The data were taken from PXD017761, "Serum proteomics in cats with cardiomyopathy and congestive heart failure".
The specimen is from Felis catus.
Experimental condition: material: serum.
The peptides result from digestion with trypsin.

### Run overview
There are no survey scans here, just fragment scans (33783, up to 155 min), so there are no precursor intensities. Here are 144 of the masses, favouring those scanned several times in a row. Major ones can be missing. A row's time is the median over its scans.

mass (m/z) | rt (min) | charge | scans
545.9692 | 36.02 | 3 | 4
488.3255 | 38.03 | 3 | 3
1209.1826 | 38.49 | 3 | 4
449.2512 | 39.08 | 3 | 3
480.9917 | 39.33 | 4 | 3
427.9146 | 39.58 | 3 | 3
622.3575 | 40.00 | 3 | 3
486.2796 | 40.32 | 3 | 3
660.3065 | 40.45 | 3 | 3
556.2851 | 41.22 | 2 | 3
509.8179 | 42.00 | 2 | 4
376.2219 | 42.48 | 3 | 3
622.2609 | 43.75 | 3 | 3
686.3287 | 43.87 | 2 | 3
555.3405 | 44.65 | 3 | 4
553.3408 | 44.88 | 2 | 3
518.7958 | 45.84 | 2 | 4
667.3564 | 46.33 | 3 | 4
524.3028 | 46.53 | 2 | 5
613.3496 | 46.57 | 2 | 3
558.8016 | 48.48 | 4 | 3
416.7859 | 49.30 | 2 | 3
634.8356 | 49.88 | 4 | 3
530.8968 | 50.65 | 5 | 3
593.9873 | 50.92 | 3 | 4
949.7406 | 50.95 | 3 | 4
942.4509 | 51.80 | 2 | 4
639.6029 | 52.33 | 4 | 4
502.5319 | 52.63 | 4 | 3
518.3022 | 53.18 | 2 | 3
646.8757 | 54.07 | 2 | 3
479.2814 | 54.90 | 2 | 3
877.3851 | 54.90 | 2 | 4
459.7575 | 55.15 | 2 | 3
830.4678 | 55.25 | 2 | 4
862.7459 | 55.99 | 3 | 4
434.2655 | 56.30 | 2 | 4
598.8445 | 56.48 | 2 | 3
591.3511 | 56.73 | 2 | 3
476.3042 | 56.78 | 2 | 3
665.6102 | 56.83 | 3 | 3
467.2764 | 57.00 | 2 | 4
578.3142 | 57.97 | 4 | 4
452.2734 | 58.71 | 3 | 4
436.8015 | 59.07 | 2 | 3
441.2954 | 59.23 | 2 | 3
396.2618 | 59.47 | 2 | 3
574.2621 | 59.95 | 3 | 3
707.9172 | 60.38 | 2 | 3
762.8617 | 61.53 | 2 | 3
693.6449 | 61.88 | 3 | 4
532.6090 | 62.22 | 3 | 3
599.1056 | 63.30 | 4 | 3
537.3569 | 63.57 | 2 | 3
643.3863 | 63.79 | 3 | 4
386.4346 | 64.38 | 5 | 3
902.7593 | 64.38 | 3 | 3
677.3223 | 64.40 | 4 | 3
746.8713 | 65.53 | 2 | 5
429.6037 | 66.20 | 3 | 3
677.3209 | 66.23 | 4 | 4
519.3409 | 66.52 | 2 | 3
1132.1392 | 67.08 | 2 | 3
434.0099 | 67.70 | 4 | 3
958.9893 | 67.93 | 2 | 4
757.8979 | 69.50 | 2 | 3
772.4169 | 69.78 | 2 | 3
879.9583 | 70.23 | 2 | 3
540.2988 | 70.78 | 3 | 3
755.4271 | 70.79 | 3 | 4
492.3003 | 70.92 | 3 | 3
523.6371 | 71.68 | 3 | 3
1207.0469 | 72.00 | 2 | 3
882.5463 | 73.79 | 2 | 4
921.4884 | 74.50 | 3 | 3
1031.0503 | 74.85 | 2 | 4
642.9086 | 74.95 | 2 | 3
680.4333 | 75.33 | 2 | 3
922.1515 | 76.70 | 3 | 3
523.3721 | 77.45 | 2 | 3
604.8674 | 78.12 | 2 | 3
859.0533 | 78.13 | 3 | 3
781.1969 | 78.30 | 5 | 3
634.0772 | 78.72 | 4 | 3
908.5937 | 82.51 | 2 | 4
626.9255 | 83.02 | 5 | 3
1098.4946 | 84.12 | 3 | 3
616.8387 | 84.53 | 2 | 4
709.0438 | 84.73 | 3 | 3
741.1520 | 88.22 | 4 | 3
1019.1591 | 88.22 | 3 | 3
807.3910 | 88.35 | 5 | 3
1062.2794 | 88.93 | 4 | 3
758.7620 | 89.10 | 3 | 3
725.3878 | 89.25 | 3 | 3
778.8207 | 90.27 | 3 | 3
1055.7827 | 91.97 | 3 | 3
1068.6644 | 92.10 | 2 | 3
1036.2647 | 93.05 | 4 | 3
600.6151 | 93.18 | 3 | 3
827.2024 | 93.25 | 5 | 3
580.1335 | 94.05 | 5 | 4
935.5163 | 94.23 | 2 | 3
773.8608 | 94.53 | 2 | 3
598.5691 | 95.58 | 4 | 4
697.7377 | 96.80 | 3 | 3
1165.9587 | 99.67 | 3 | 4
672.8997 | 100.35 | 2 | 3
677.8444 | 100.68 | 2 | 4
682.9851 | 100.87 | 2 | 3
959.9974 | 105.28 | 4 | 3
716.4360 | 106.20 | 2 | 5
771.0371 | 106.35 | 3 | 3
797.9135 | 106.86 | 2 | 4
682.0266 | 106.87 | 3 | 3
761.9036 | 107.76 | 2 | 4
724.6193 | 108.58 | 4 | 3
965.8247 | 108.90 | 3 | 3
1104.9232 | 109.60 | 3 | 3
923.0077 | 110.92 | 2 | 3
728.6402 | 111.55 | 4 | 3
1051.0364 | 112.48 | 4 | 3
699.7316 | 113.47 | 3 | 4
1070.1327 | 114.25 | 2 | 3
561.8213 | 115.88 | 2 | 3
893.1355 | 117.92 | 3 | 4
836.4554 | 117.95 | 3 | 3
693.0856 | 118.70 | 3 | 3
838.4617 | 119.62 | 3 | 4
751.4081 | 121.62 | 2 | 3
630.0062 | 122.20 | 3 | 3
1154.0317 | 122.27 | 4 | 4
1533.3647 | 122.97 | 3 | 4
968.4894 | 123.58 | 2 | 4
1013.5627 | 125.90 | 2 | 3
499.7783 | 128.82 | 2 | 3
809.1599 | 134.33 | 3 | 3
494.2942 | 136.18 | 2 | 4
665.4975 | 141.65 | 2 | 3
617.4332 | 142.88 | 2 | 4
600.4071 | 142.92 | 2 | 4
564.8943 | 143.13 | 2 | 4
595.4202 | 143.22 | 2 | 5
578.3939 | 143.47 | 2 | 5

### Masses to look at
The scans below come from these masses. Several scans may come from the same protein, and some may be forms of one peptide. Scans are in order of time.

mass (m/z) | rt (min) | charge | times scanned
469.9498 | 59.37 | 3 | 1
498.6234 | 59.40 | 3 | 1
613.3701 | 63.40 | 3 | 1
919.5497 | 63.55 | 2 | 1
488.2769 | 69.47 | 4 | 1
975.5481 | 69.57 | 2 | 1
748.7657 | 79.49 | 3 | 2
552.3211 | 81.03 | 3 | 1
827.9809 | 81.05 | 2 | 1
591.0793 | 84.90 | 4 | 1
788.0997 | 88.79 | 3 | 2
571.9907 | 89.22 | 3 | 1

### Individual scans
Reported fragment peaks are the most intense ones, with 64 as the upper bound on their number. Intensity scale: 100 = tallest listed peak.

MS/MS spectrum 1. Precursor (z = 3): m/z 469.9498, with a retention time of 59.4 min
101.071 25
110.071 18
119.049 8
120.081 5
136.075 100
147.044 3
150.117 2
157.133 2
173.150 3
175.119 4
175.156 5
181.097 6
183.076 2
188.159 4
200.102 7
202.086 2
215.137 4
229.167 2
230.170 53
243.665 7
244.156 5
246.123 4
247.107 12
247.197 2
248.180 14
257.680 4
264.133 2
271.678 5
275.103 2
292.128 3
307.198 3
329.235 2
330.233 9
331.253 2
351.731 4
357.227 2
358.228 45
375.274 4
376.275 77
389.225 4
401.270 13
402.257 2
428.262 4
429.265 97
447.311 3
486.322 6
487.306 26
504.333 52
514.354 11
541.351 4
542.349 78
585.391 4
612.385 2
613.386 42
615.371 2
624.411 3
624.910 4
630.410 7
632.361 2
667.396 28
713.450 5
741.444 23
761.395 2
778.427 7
Interpretation: [TMT6plex]-QALAQYQK[TMT6plex]
Confidence in the match: 99%
Fragment ions:
101.071 25 immonium Q
110.071 18 unknown
119.049 8 unknown
120.081 5 unknown
136.075 100 immonium Y
147.044 3 unknown
150.117 2 unknown
157.133 2 unknown
173.150 3 unknown
175.119 4 unknown
175.156 5 unknown
181.097 6 unknown
183.076 2 unknown
188.159 4 unknown
200.102 7 internal AQ
202.086 2 unknown
215.137 4 unknown
229.167 2 unknown
230.170 53 cleaved tag
243.665 7 unknown
244.156 5 y2-NH3++
246.123 4 unknown
247.107 12 unknown
247.197 2 unknown
248.180 14 unknown
257.680 4 unknown
264.133 2 internal QY-CO
271.678 5 unknown
275.103 2 unknown
292.128 3 internal QY
307.198 3 unknown
329.235 2 unknown
330.233 9 a1
331.253 2 unknown
351.731 4 unknown
357.227 2 unknown
358.228 45 b1
375.274 4 unknown
376.275 77 y1
389.225 4 unknown
401.270 13 a2
402.257 2 unknown
428.262 4 unknown
429.265 97 b2
447.311 3 unknown
486.322 6 y2-H2O
487.306 26 y2-NH3
504.333 52 y2
514.354 11 a3
541.351 4 unknown
542.349 78 b3
585.391 4 a4
612.385 2 unknown
613.386 42 b4
615.371 2 unknown
624.411 3 unknown
624.910 4 unknown
630.410 7 unknown
632.361 2 unknown
667.396 28 y3
713.450 5 a5
741.444 23 b5
761.395 2 unknown
778.427 7 y4-NH3

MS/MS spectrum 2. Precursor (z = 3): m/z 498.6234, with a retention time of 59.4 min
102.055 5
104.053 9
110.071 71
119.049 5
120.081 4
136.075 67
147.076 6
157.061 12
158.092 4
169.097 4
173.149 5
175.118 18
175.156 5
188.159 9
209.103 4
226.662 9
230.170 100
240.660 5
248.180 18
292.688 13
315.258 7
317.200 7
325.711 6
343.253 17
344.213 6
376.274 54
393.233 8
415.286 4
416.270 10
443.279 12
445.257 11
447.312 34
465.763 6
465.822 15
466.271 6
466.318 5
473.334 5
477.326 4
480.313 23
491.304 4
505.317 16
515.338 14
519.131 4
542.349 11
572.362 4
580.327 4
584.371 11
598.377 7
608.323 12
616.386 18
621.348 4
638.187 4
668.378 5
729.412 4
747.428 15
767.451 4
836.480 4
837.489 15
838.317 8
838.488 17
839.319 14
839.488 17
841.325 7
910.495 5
Interpretation: [TMT6plex]-SVVTMYHAK[TMT6plex]
Confidence in the match: 99%
Fragment ions:
102.055 5 unknown
104.053 9 immonium M
110.071 71 immonium H
119.049 5 unknown
120.081 4 unknown
136.075 67 immonium Y
147.076 6 unknown
157.061 12 unknown
158.092 4 unknown
169.097 4 unknown
173.149 5 unknown
175.118 18 unknown
175.156 5 unknown
188.159 9 unknown
209.103 4 internal HA
226.662 9 unknown
230.170 100 cleaved tag
240.660 5 unknown
248.180 18 unknown
292.688 13 y3++
315.258 7 unknown
317.200 7 b1
325.711 6 unknown
343.253 17 unknown
344.213 6 unknown
376.274 54 y1
393.233 8 unknown
415.286 4 unknown
416.270 10 b2
443.279 12 unknown
445.257 11 unknown
447.312 34 y2
465.763 6 unknown
465.822 15 unknown
466.271 6 unknown
466.318 5 unknown
473.334 5 unknown
477.326 4 unknown
480.313 23 unknown
491.304 4 unknown
505.317 16 unknown
515.338 14 b3
519.131 4 unknown
542.349 11 unknown
572.362 4 unknown
580.327 4 y8-H2O++
584.371 11 y3
598.377 7 b4-H2O
608.323 12 unknown
616.386 18 b4
621.348 4 unknown
638.187 4 unknown
668.378 5 unknown
729.412 4 b5-H2O
747.428 15 b5
767.451 4 unknown
836.480 4 unknown
837.489 15 unknown
838.317 8 unknown
838.488 17 unknown
839.319 14 unknown
839.488 17 unknown
841.325 7 unknown
910.495 5 b6

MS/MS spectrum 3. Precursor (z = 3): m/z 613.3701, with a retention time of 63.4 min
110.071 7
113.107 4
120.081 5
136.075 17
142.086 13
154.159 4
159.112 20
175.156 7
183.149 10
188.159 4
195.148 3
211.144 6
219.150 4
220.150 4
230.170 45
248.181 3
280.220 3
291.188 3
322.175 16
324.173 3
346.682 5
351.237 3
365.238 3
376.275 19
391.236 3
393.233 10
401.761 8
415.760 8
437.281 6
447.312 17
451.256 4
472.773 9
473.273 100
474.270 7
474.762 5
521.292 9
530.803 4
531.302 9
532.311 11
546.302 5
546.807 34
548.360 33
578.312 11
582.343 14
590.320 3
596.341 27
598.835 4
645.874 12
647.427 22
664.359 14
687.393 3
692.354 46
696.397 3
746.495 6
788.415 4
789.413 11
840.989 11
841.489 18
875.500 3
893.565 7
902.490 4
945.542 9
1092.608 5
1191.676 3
Interpretation: [TMT6plex]-K[TMT6plex]NEDFVVTAK[TMT6plex]
Confidence in the match: 99%
Fragment ions:
110.071 7 unknown
113.107 4 unknown
120.081 5 immonium F
136.075 17 unknown
142.086 13 unknown
154.159 4 unknown
159.112 20 unknown
175.156 7 unknown
183.149 10 unknown
188.159 4 unknown
195.148 3 unknown
211.144 6 unknown
219.150 4 unknown
220.150 4 unknown
230.170 45 cleaved tag
248.181 3 unknown
280.220 3 unknown
291.188 3 unknown
322.175 16 unknown
324.173 3 unknown
346.682 5 unknown
351.237 3 b2++
365.238 3 y5-NH3++
376.275 19 y1
391.236 3 unknown
393.233 10 unknown
401.761 8 unknown
415.760 8 b3++
437.281 6 unknown
447.312 17 y2
451.256 4 unknown
472.773 9 unknown
473.273 100 b4++
474.270 7 unknown
474.762 5 unknown
521.292 9 unknown
530.803 4 unknown
531.302 9 unknown
532.311 11 unknown
546.302 5 unknown
546.807 34 b5++
548.360 33 y3
578.312 11 unknown
582.343 14 unknown
590.320 3 unknown
596.341 27 b6++
598.835 4 unknown
645.874 12 b7++
647.427 22 y4
664.359 14 unknown
687.393 3 b8-H2O++
692.354 46 unknown
696.397 3 b8++
746.495 6 y5
788.415 4 unknown
789.413 11 unknown
840.989 11 unknown
841.489 18 unknown
875.500 3 unknown
893.565 7 y6
902.490 4 unknown
945.542 9 b4
1092.608 5 b5
1191.676 3 b6

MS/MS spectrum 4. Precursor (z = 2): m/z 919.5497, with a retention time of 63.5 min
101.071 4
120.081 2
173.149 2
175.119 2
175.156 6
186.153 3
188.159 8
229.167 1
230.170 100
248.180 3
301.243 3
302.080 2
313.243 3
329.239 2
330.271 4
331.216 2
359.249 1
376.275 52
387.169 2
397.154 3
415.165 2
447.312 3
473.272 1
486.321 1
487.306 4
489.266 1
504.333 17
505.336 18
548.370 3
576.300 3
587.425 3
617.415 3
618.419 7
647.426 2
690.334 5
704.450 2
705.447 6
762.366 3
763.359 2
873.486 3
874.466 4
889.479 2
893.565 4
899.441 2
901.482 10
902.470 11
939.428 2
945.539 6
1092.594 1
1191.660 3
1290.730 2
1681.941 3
The same neutral mass as scan 3, at another charge and at about the same time. The peaks in common include that scan's b4, b5, b6, y1, y2, y4 and y6.
Interpretation: [TMT6plex]-K[TMT6plex]NEDFVVTAK[TMT6plex]
Confidence in the match: 99%
Fragment ions:
101.071 4 unknown
120.081 2 immonium F
173.149 2 unknown
175.119 2 unknown
175.156 6 unknown
186.153 3 unknown
188.159 8 unknown
229.167 1 unknown
230.170 100 cleaved tag
248.180 3 unknown
301.243 3 unknown
302.080 2 unknown
313.243 3 unknown
329.239 2 unknown
330.271 4 unknown
331.216 2 unknown
359.249 1 y1-NH3
376.275 52 y1
387.169 2 unknown
397.154 3 unknown
415.165 2 unknown
447.312 3 y2
473.272 1 unknown
486.321 1 unknown
487.306 4 unknown
489.266 1 unknown
504.333 17 unknown
505.336 18 unknown
548.370 3 unknown
576.300 3 unknown
587.425 3 b1
617.415 3 unknown
618.419 7 unknown
647.426 2 y4
690.334 5 unknown
704.450 2 unknown
705.447 6 unknown
762.366 3 unknown
763.359 2 unknown
873.486 3 unknown
874.466 4 unknown
889.479 2 unknown
893.565 4 y6
899.441 2 unknown
901.482 10 unknown
902.470 11 unknown
939.428 2 unknown
945.539 6 b4
1092.594 1 b5
1191.660 3 b6
1290.730 2 b7
1681.941 3 unknown

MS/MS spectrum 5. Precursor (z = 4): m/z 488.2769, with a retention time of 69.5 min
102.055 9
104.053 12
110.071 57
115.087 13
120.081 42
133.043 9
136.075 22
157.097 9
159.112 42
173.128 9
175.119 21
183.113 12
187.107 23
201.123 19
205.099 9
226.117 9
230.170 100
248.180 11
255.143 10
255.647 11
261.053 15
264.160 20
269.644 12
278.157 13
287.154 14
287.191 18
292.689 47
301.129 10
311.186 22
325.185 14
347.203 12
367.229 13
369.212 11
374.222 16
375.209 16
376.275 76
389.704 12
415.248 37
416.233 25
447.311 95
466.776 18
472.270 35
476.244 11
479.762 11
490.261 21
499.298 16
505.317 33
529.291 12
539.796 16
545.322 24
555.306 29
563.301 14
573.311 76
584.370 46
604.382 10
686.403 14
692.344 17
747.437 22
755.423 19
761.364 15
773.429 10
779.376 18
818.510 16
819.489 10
Against scan 2, the neutral mass is about 456.23 Da heavier. The peaks in common include scan 2's y1, y2, y3 and y3++. Shifted by that mass: scan 2's b1 to 773.429 (b6 here).
Interpretation: [TMT6plex]-GQGTLSVVTMYHAK[TMT6plex]
Confidence in the match: 99%
Fragment ions:
102.055 9 unknown
104.053 12 immonium M
110.071 57 immonium H
115.087 13 unknown
120.081 42 unknown
133.043 9 unknown
136.075 22 immonium Y
157.097 9 unknown
159.112 42 internal SV-CO
173.128 9 internal LS-CO
175.119 21 unknown
183.113 12 internal LS-H2O
187.107 23 internal SV
201.123 19 internal LS
205.099 9 unknown
226.117 9 unknown
230.170 100 cleaved tag
248.180 11 unknown
255.143 10 unknown
255.647 11 unknown
261.053 15 unknown
264.160 20 unknown
269.644 12 unknown
278.157 13 unknown
287.154 14 unknown
287.191 18 b1
292.689 47 y3++
301.129 10 internal YH
311.186 22 unknown
325.185 14 unknown
347.203 12 unknown
367.229 13 unknown
369.212 11 unknown
374.222 16 y4++
375.209 16 unknown
376.275 76 y1
389.704 12 unknown
415.248 37 b2
416.233 25 unknown
447.311 95 y2
466.776 18 unknown
472.270 35 b3
476.244 11 unknown
479.762 11 unknown
490.261 21 y6++
499.298 16 unknown
505.317 33 unknown
529.291 12 unknown
539.796 16 y7++
545.322 24 a4
555.306 29 y13+++
563.301 14 unknown
573.311 76 b4
584.370 46 y3
604.382 10 unknown
686.403 14 b5
692.344 17 unknown
747.437 22 y4
755.423 19 b6-H2O
761.364 15 unknown
773.429 10 b6
779.376 18 unknown
818.510 16 unknown
819.489 10 unknown

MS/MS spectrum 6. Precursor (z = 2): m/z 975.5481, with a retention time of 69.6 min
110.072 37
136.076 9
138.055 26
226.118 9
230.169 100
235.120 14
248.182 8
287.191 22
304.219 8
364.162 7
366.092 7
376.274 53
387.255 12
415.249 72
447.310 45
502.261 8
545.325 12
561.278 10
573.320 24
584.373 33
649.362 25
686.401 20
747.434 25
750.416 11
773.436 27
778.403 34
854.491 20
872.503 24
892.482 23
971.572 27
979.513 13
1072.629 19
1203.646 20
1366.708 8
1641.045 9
Same neutral mass as scan 5, at another charge and at about the same time. Shared peaks include scan 5's b2, b4, b5, b6, y1, y2, y3 and y4.
Interpretation: [TMT6plex]-GQGTLSVVTMYHAK[TMT6plex]
Confidence in the match: 99%
Fragment ions:
110.072 37 immonium H
136.076 9 immonium Y
138.055 26 unknown
226.118 9 unknown
230.169 100 cleaved tag
235.120 14 unknown
248.182 8 unknown
287.191 22 b1
304.219 8 unknown
364.162 7 unknown
366.092 7 unknown
376.274 53 y1
387.255 12 a2
415.249 72 b2
447.310 45 y2
502.261 8 unknown
545.325 12 a4
561.278 10 unknown
573.320 24 b4
584.373 33 y3
649.362 25 unknown
686.401 20 b5
747.434 25 y4
750.416 11 unknown
773.436 27 b6
778.403 34 unknown
854.491 20 b7-H2O
872.503 24 b7
892.482 23 unknown
971.572 27 b8
979.513 13 y6
1072.629 19 b9
1203.646 20 b10
1366.708 8 b11
1641.045 9 unknown

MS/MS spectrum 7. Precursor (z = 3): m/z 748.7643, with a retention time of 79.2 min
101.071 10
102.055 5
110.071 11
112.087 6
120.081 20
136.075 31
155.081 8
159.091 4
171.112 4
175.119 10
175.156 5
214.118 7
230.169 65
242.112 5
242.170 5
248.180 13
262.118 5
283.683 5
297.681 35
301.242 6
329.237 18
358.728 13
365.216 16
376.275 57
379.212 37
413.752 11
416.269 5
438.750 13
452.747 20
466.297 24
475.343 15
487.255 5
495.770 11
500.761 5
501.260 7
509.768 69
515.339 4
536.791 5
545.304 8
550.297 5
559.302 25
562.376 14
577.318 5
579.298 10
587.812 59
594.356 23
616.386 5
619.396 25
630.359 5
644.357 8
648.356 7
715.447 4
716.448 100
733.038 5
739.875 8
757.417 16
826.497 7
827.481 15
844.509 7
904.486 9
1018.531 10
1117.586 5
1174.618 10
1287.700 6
Interpretation: [TMT6plex]-VHQYFNVGLIQPGSVK[TMT6plex]
Confidence in the match: 99%
Fragment ions:
101.071 10 immonium Q
102.055 5 unknown
110.071 11 immonium H
112.087 6 unknown
120.081 20 immonium F
136.075 31 immonium Y
155.081 8 internal PG
159.091 4 unknown
171.112 4 internal GL
175.119 10 unknown
175.156 5 unknown
214.118 7 internal NV
230.169 65 cleaved tag
242.112 5 internal PGS
242.170 5 unknown
248.180 13 unknown
262.118 5 internal FN
283.683 5 unknown
297.681 35 b3++
301.242 6 a1
329.237 18 b1
358.728 13 y5++
365.216 16 unknown
376.275 57 y1
379.212 37 b4++
413.752 11 y6-H2O++
416.269 5 unknown
438.750 13 unknown
452.747 20 b5++
466.297 24 b2
475.343 15 y2
487.255 5 unknown
495.770 11 unknown
500.761 5 b6-H2O++
501.260 7 unknown
509.768 69 b6++
515.339 4 unknown
536.791 5 unknown
545.304 8 unknown
550.297 5 b7-H2O++
559.302 25 b7++
562.376 14 y3
577.318 5 unknown
579.298 10 b8-NH3++
587.812 59 b8++
594.356 23 b3
616.386 5 unknown
619.396 25 y4
630.359 5 unknown
644.357 8 b9++
648.356 7 unknown
715.447 4 unknown
716.448 100 y5
733.038 5 unknown
739.875 8 unknown
757.417 16 b4
826.497 7 y6-H2O
827.481 15 y6-NH3
844.509 7 y6
904.486 9 b5
1018.531 10 b6
1117.586 5 b7
1174.618 10 b8
1287.700 6 b9

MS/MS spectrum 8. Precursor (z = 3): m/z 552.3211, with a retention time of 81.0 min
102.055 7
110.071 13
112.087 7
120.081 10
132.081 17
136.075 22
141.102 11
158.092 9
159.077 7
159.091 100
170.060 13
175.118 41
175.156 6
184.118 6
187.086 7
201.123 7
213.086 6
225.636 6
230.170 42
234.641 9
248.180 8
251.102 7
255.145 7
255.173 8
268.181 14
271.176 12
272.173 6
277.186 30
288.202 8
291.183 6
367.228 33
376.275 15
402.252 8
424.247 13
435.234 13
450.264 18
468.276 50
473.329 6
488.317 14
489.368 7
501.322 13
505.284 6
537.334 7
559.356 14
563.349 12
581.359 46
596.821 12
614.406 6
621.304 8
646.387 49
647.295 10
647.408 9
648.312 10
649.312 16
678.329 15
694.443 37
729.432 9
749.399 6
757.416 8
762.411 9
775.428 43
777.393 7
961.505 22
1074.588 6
Interpretation: [TMT6plex]-HTILWESASLLR
Confidence in the match: 99%
Fragment ions:
102.055 7 immonium E
110.071 13 immonium H
112.087 7 immonium R-NH3
120.081 10 unknown
132.081 17 unknown
136.075 22 unknown
141.102 11 unknown
158.092 9 y1-NH3
159.077 7 internal SA
159.091 100 immonium W
170.060 13 unknown
175.118 41 y1
175.156 6 unknown
184.118 6 b1++
187.086 7 unknown
201.123 7 internal SL
213.086 6 unknown
225.636 6 b2-H2O++
230.170 42 cleaved tag
234.641 9 b2++
248.180 8 unknown
251.102 7 unknown
255.145 7 unknown
255.173 8 unknown
268.181 14 unknown
271.176 12 y2-NH3
272.173 6 unknown
277.186 30 unknown
288.202 8 y2
291.183 6 b3++
367.228 33 b1
376.275 15 unknown
402.252 8 unknown
424.247 13 unknown
435.234 13 unknown
450.264 18 b2-H2O
468.276 50 b2
473.329 6 unknown
488.317 14 y4
489.368 7 unknown
501.322 13 unknown
505.284 6 b6++
537.334 7 unknown
559.356 14 y5
563.349 12 b3-H2O
581.359 46 b3
596.821 12 unknown
614.406 6 unknown
621.304 8 unknown
646.387 49 y6
647.295 10 unknown
647.408 9 unknown
648.312 10 unknown
649.312 16 unknown
678.329 15 unknown
694.443 37 b4
729.432 9 unknown
749.399 6 unknown
757.416 8 y7-H2O
762.411 9 unknown
775.428 43 y7
777.393 7 unknown
961.505 22 y8
1074.588 6 y9

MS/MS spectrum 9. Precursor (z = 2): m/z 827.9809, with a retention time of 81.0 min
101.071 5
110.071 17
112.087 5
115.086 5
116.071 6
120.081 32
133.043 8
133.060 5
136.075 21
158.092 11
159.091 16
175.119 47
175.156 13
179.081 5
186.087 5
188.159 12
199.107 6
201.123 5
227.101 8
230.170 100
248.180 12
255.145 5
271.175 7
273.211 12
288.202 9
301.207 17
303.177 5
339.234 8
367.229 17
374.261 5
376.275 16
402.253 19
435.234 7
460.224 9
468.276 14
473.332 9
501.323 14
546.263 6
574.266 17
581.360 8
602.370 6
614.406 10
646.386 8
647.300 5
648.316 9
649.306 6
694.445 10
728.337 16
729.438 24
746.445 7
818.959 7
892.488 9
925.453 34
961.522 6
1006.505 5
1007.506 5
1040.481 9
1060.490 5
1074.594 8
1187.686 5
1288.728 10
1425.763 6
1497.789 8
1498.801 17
The same neutral mass as scan 8, at another charge and at about the same time. The peaks in common include scan 8's b1, b2, b3, b4, y1, y2, y6 and y9.
Interpretation: [TMT6plex]-HTILWESASLLR
Confidence in the match: 90%
Fragment ions:
101.071 5 unknown
110.071 17 immonium H
112.087 5 immonium R-NH3
115.086 5 unknown
116.071 6 unknown
120.081 32 unknown
133.043 8 unknown
133.060 5 unknown
136.075 21 unknown
158.092 11 y1-NH3
159.091 16 immonium W
175.119 47 y1
175.156 13 unknown
179.081 5 unknown
186.087 5 unknown
188.159 12 unknown
199.107 6 unknown
201.123 5 unknown
227.101 8 unknown
230.170 100 cleaved tag
248.180 12 unknown
255.145 5 unknown
271.175 7 y2-NH3
273.211 12 unknown
288.202 9 y2
301.207 17 unknown
303.177 5 unknown
339.234 8 a1
367.229 17 b1
374.261 5 unknown
376.275 16 unknown
402.253 19 unknown
435.234 7 unknown
460.224 9 unknown
468.276 14 b2
473.332 9 unknown
501.323 14 unknown
546.263 6 unknown
574.266 17 unknown
581.360 8 b3
602.370 6 unknown
614.406 10 unknown
646.386 8 y6
647.300 5 unknown
648.316 9 unknown
649.306 6 unknown
694.445 10 b4
728.337 16 unknown
729.438 24 unknown
746.445 7 unknown
818.959 7 unknown
892.488 9 unknown
925.453 34 unknown
961.522 6 unknown
1006.505 5 unknown
1007.506 5 unknown
1040.481 9 unknown
1060.490 5 unknown
1074.594 8 y9
1187.686 5 y10
1288.728 10 y11
1425.763 6 unknown
1497.789 8 unknown
1498.801 17 unknown

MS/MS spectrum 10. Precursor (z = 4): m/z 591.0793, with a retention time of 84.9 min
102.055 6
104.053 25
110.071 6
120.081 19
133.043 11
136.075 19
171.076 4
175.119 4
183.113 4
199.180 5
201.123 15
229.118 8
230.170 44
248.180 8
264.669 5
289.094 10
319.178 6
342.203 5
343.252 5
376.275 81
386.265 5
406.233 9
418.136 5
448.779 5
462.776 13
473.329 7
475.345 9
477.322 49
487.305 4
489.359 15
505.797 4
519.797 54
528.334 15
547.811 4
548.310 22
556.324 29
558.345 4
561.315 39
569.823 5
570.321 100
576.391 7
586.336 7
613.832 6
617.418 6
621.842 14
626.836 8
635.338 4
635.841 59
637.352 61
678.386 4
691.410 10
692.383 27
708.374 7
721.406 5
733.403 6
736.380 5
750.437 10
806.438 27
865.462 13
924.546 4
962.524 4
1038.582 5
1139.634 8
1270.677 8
Interpretation: [TMT6plex]-RPQEALNTMILDIC[Carbamidomethyl]TK[TMT6plex]
Confidence in the match: 99%
Fragment ions:
102.055 6 immonium E
104.053 25 immonium M
110.071 6 unknown
120.081 19 unknown
133.043 11 immonium C(cam)
136.075 19 unknown
171.076 4 unknown
175.119 4 unknown
183.113 4 unknown
199.180 5 unknown
201.123 15 internal LD-CO
229.118 8 internal LD
230.170 44 cleaved tag
248.180 8 unknown
264.669 5 unknown
289.094 10 unknown
319.178 6 y3++
342.203 5 internal ILD
343.252 5 unknown
376.275 81 y1
386.265 5 unknown
406.233 9 b5++
418.136 5 unknown
448.779 5 unknown
462.776 13 b6++
473.329 7 unknown
475.345 9 unknown
477.322 49 y2
487.305 4 unknown
489.359 15 unknown
505.797 4 unknown
519.797 54 b7++
528.334 15 unknown
547.811 4 unknown
548.310 22 unknown
556.324 29 unknown
558.345 4 unknown
561.315 39 b8-H2O++
569.823 5 unknown
570.321 100 b8++
576.391 7 unknown
586.336 7 unknown
613.832 6 unknown
617.418 6 unknown
621.842 14 unknown
626.836 8 b9-H2O++
635.338 4 unknown
635.841 59 b9++
637.352 61 y3
678.386 4 unknown
691.410 10 unknown
692.383 27 b10++
708.374 7 unknown
721.406 5 unknown
733.403 6 y4-NH3
736.380 5 unknown
750.437 10 y4
806.438 27 b12++
865.462 13 y5
924.546 4 b6
962.524 4 unknown
1038.582 5 b7
1139.634 8 b8
1270.677 8 b9

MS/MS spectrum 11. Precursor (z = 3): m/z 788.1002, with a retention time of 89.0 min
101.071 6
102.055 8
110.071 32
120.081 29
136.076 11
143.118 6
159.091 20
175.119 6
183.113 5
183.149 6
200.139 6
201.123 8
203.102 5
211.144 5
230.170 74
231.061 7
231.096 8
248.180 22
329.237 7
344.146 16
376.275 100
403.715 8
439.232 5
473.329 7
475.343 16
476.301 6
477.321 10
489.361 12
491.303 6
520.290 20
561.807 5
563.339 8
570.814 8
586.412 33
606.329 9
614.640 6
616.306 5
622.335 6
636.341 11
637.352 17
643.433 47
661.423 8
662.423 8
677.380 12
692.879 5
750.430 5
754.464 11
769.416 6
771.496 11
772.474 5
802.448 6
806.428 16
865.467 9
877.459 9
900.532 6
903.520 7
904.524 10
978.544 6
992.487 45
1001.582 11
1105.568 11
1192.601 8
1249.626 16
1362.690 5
Relative to scan 10, this peptide measures about 0.99 Da heavier. Recurring here: that scan's y1, y2, y3, y4 and y5. Moved by the same mass, divided by the ion's charge: that scan's b7++ to 520.290, b8++ to 570.814, b9++ to 636.341, b10++ to 692.879.
Interpretation: [TMT6plex]-RPQEALN[Deamidated]TMILDIC[Carbamidomethyl]TK[TMT6plex]
Confidence in the match: 85%
Next best: [TMT6plex]-RPQ[Deamidated]EALNTMILDIC[Carbamidomethyl]TK[TMT6plex] (confidence 10%)
The site of the modification is ambiguous.
Fragment ions for the first candidate:
101.071 6 immonium Q
102.055 8 immonium E
110.071 32 unknown
120.081 29 unknown
136.076 11 unknown
143.118 6 unknown
159.091 20 unknown
175.119 6 unknown
183.113 5 unknown
183.149 6 unknown
200.139 6 unknown
201.123 8 unknown
203.102 5 unknown
211.144 5 unknown
230.170 74 cleaved tag
231.061 7 unknown
231.096 8 unknown
248.180 22 unknown
329.237 7 unknown
344.146 16 unknown
376.275 100 y1
403.715 8 unknown
439.232 5 unknown
473.329 7 unknown
475.343 16 unknown
476.301 6 unknown
477.321 10 y2
489.361 12 unknown
491.303 6 unknown
520.290 20 b7++
561.807 5 b8-H2O++
563.339 8 unknown
570.814 8 b8++
586.412 33 unknown
606.329 9 unknown
614.640 6 unknown
616.306 5 unknown
622.335 6 unknown
636.341 11 b9++
637.352 17 y3
643.433 47 unknown
661.423 8 unknown
662.423 8 unknown
677.380 12 unknown
692.879 5 b10++
750.430 5 y4
754.464 11 unknown
769.416 6 unknown
771.496 11 unknown
772.474 5 unknown
802.448 6 unknown
806.428 16 unknown
865.467 9 y5
877.459 9 unknown
900.532 6 unknown
903.520 7 unknown
904.524 10 unknown
978.544 6 y6
992.487 45 unknown
1001.582 11 unknown
1105.568 11 unknown
1192.601 8 unknown
1249.626 16 unknown
1362.690 5 unknown

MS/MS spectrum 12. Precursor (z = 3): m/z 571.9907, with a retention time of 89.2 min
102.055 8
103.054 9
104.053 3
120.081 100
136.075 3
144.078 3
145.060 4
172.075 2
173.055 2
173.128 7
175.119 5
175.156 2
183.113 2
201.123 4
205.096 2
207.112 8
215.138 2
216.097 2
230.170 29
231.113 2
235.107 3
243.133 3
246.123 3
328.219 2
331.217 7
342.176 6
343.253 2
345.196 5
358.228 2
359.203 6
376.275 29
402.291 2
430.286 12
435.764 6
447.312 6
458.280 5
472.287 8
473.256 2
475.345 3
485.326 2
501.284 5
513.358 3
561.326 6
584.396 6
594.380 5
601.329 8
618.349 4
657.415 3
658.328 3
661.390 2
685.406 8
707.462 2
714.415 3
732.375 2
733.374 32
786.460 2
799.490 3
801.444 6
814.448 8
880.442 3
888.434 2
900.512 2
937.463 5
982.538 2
Interpretation: [TMT6plex]-DLNLEVSIELPSR
Confidence in the match: 99%
Fragment ions:
102.055 8 immonium E
103.054 9 unknown
104.053 3 unknown
120.081 100 unknown
136.075 3 unknown
144.078 3 unknown
145.060 4 unknown
172.075 2 unknown
173.055 2 unknown
173.128 7 unknown
175.119 5 y1
175.156 2 unknown
183.113 2 unknown
201.123 4 unknown
205.096 2 unknown
207.112 8 unknown
215.138 2 unknown
216.097 2 unknown
230.170 29 cleaved tag
231.113 2 unknown
235.107 3 unknown
243.133 3 unknown
246.123 3 unknown
328.219 2 unknown
331.217 7 unknown
342.176 6 y3-NH3
343.253 2 unknown
345.196 5 b1
358.228 2 unknown
359.203 6 y3
376.275 29 unknown
402.291 2 unknown
430.286 12 a2
435.764 6 unknown
447.312 6 unknown
458.280 5 b2
472.287 8 y4
473.256 2 unknown
475.345 3 unknown
485.326 2 unknown
501.284 5 unknown
513.358 3 unknown
561.326 6 unknown
584.396 6 unknown
594.380 5 unknown
601.329 8 y5
618.349 4 unknown
657.415 3 a4
658.328 3 unknown
661.390 2 unknown
685.406 8 b4
707.462 2 unknown
714.415 3 y6
732.375 2 unknown
733.374 32 unknown
786.460 2 unknown
799.490 3 unknown
801.444 6 y7
814.448 8 b5
880.442 3 unknown
888.434 2 unknown
900.512 2 y8
937.463 5 unknown
982.538 2 b7-H2O

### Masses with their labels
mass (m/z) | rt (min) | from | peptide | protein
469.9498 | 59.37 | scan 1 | [TMT6plex]-QALAQYQK[TMT6plex] | Complement C3 (A0ABI8ASN1)
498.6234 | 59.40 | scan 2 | [TMT6plex]-SVVTMYHAK[TMT6plex] | Complement C3 (A0ABI8ASN1)
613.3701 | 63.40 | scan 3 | [TMT6plex]-K[TMT6plex]NEDFVVTAK[TMT6plex] | Complement C3 (A0ABI8ASN1)
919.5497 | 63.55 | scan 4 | [TMT6plex]-K[TMT6plex]NEDFVVTAK[TMT6plex] | Complement C3 (A0ABI8ASN1)
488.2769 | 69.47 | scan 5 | [TMT6plex]-GQGTLSVVTMYHAK[TMT6plex] | Complement C3 (A0ABI8ASN1)
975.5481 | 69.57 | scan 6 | [TMT6plex]-GQGTLSVVTMYHAK[TMT6plex] | Complement C3 (A0ABI8ASN1)
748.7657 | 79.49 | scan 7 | [TMT6plex]-VHQYFNVGLIQPGSVK[TMT6plex] | Complement C3 (A0ABI8ASN1)
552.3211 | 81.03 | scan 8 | [TMT6plex]-HTILWESASLLR | Complement C3 (A0ABI8ASN1)
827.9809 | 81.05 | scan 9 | [TMT6plex]-HTILWESASLLR | Complement C3 (A0ABI8ASN1)
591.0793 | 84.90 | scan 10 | [TMT6plex]-RPQEALNTMILDIC[Carbamidomethyl]TK[TMT6plex] | Complement C3 (A0ABI8ASN1)
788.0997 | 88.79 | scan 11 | [TMT6plex]-RPQEALN[Deamidated]TMILDIC[Carbamidomethyl]TK[TMT6plex] (site uncertain) | Complement C3 (A0ABI8ASN1)
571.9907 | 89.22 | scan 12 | [TMT6plex]-DLNLEVSIELPSR | Complement C3 (A0ABI8ASN1)

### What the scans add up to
- Scans 1, 2, 3, 4, 5, 6, 7, 8, 9, 10, 11 and 12: 8 peptides of Complement C3 (C3, A0ABI8ASN1). These scans cover residues 1355-1362, 1369-1381, 1387-1398, 1404-1413, 1416-1429, 1454-1469 and 1541-1556 of its 1741 residues.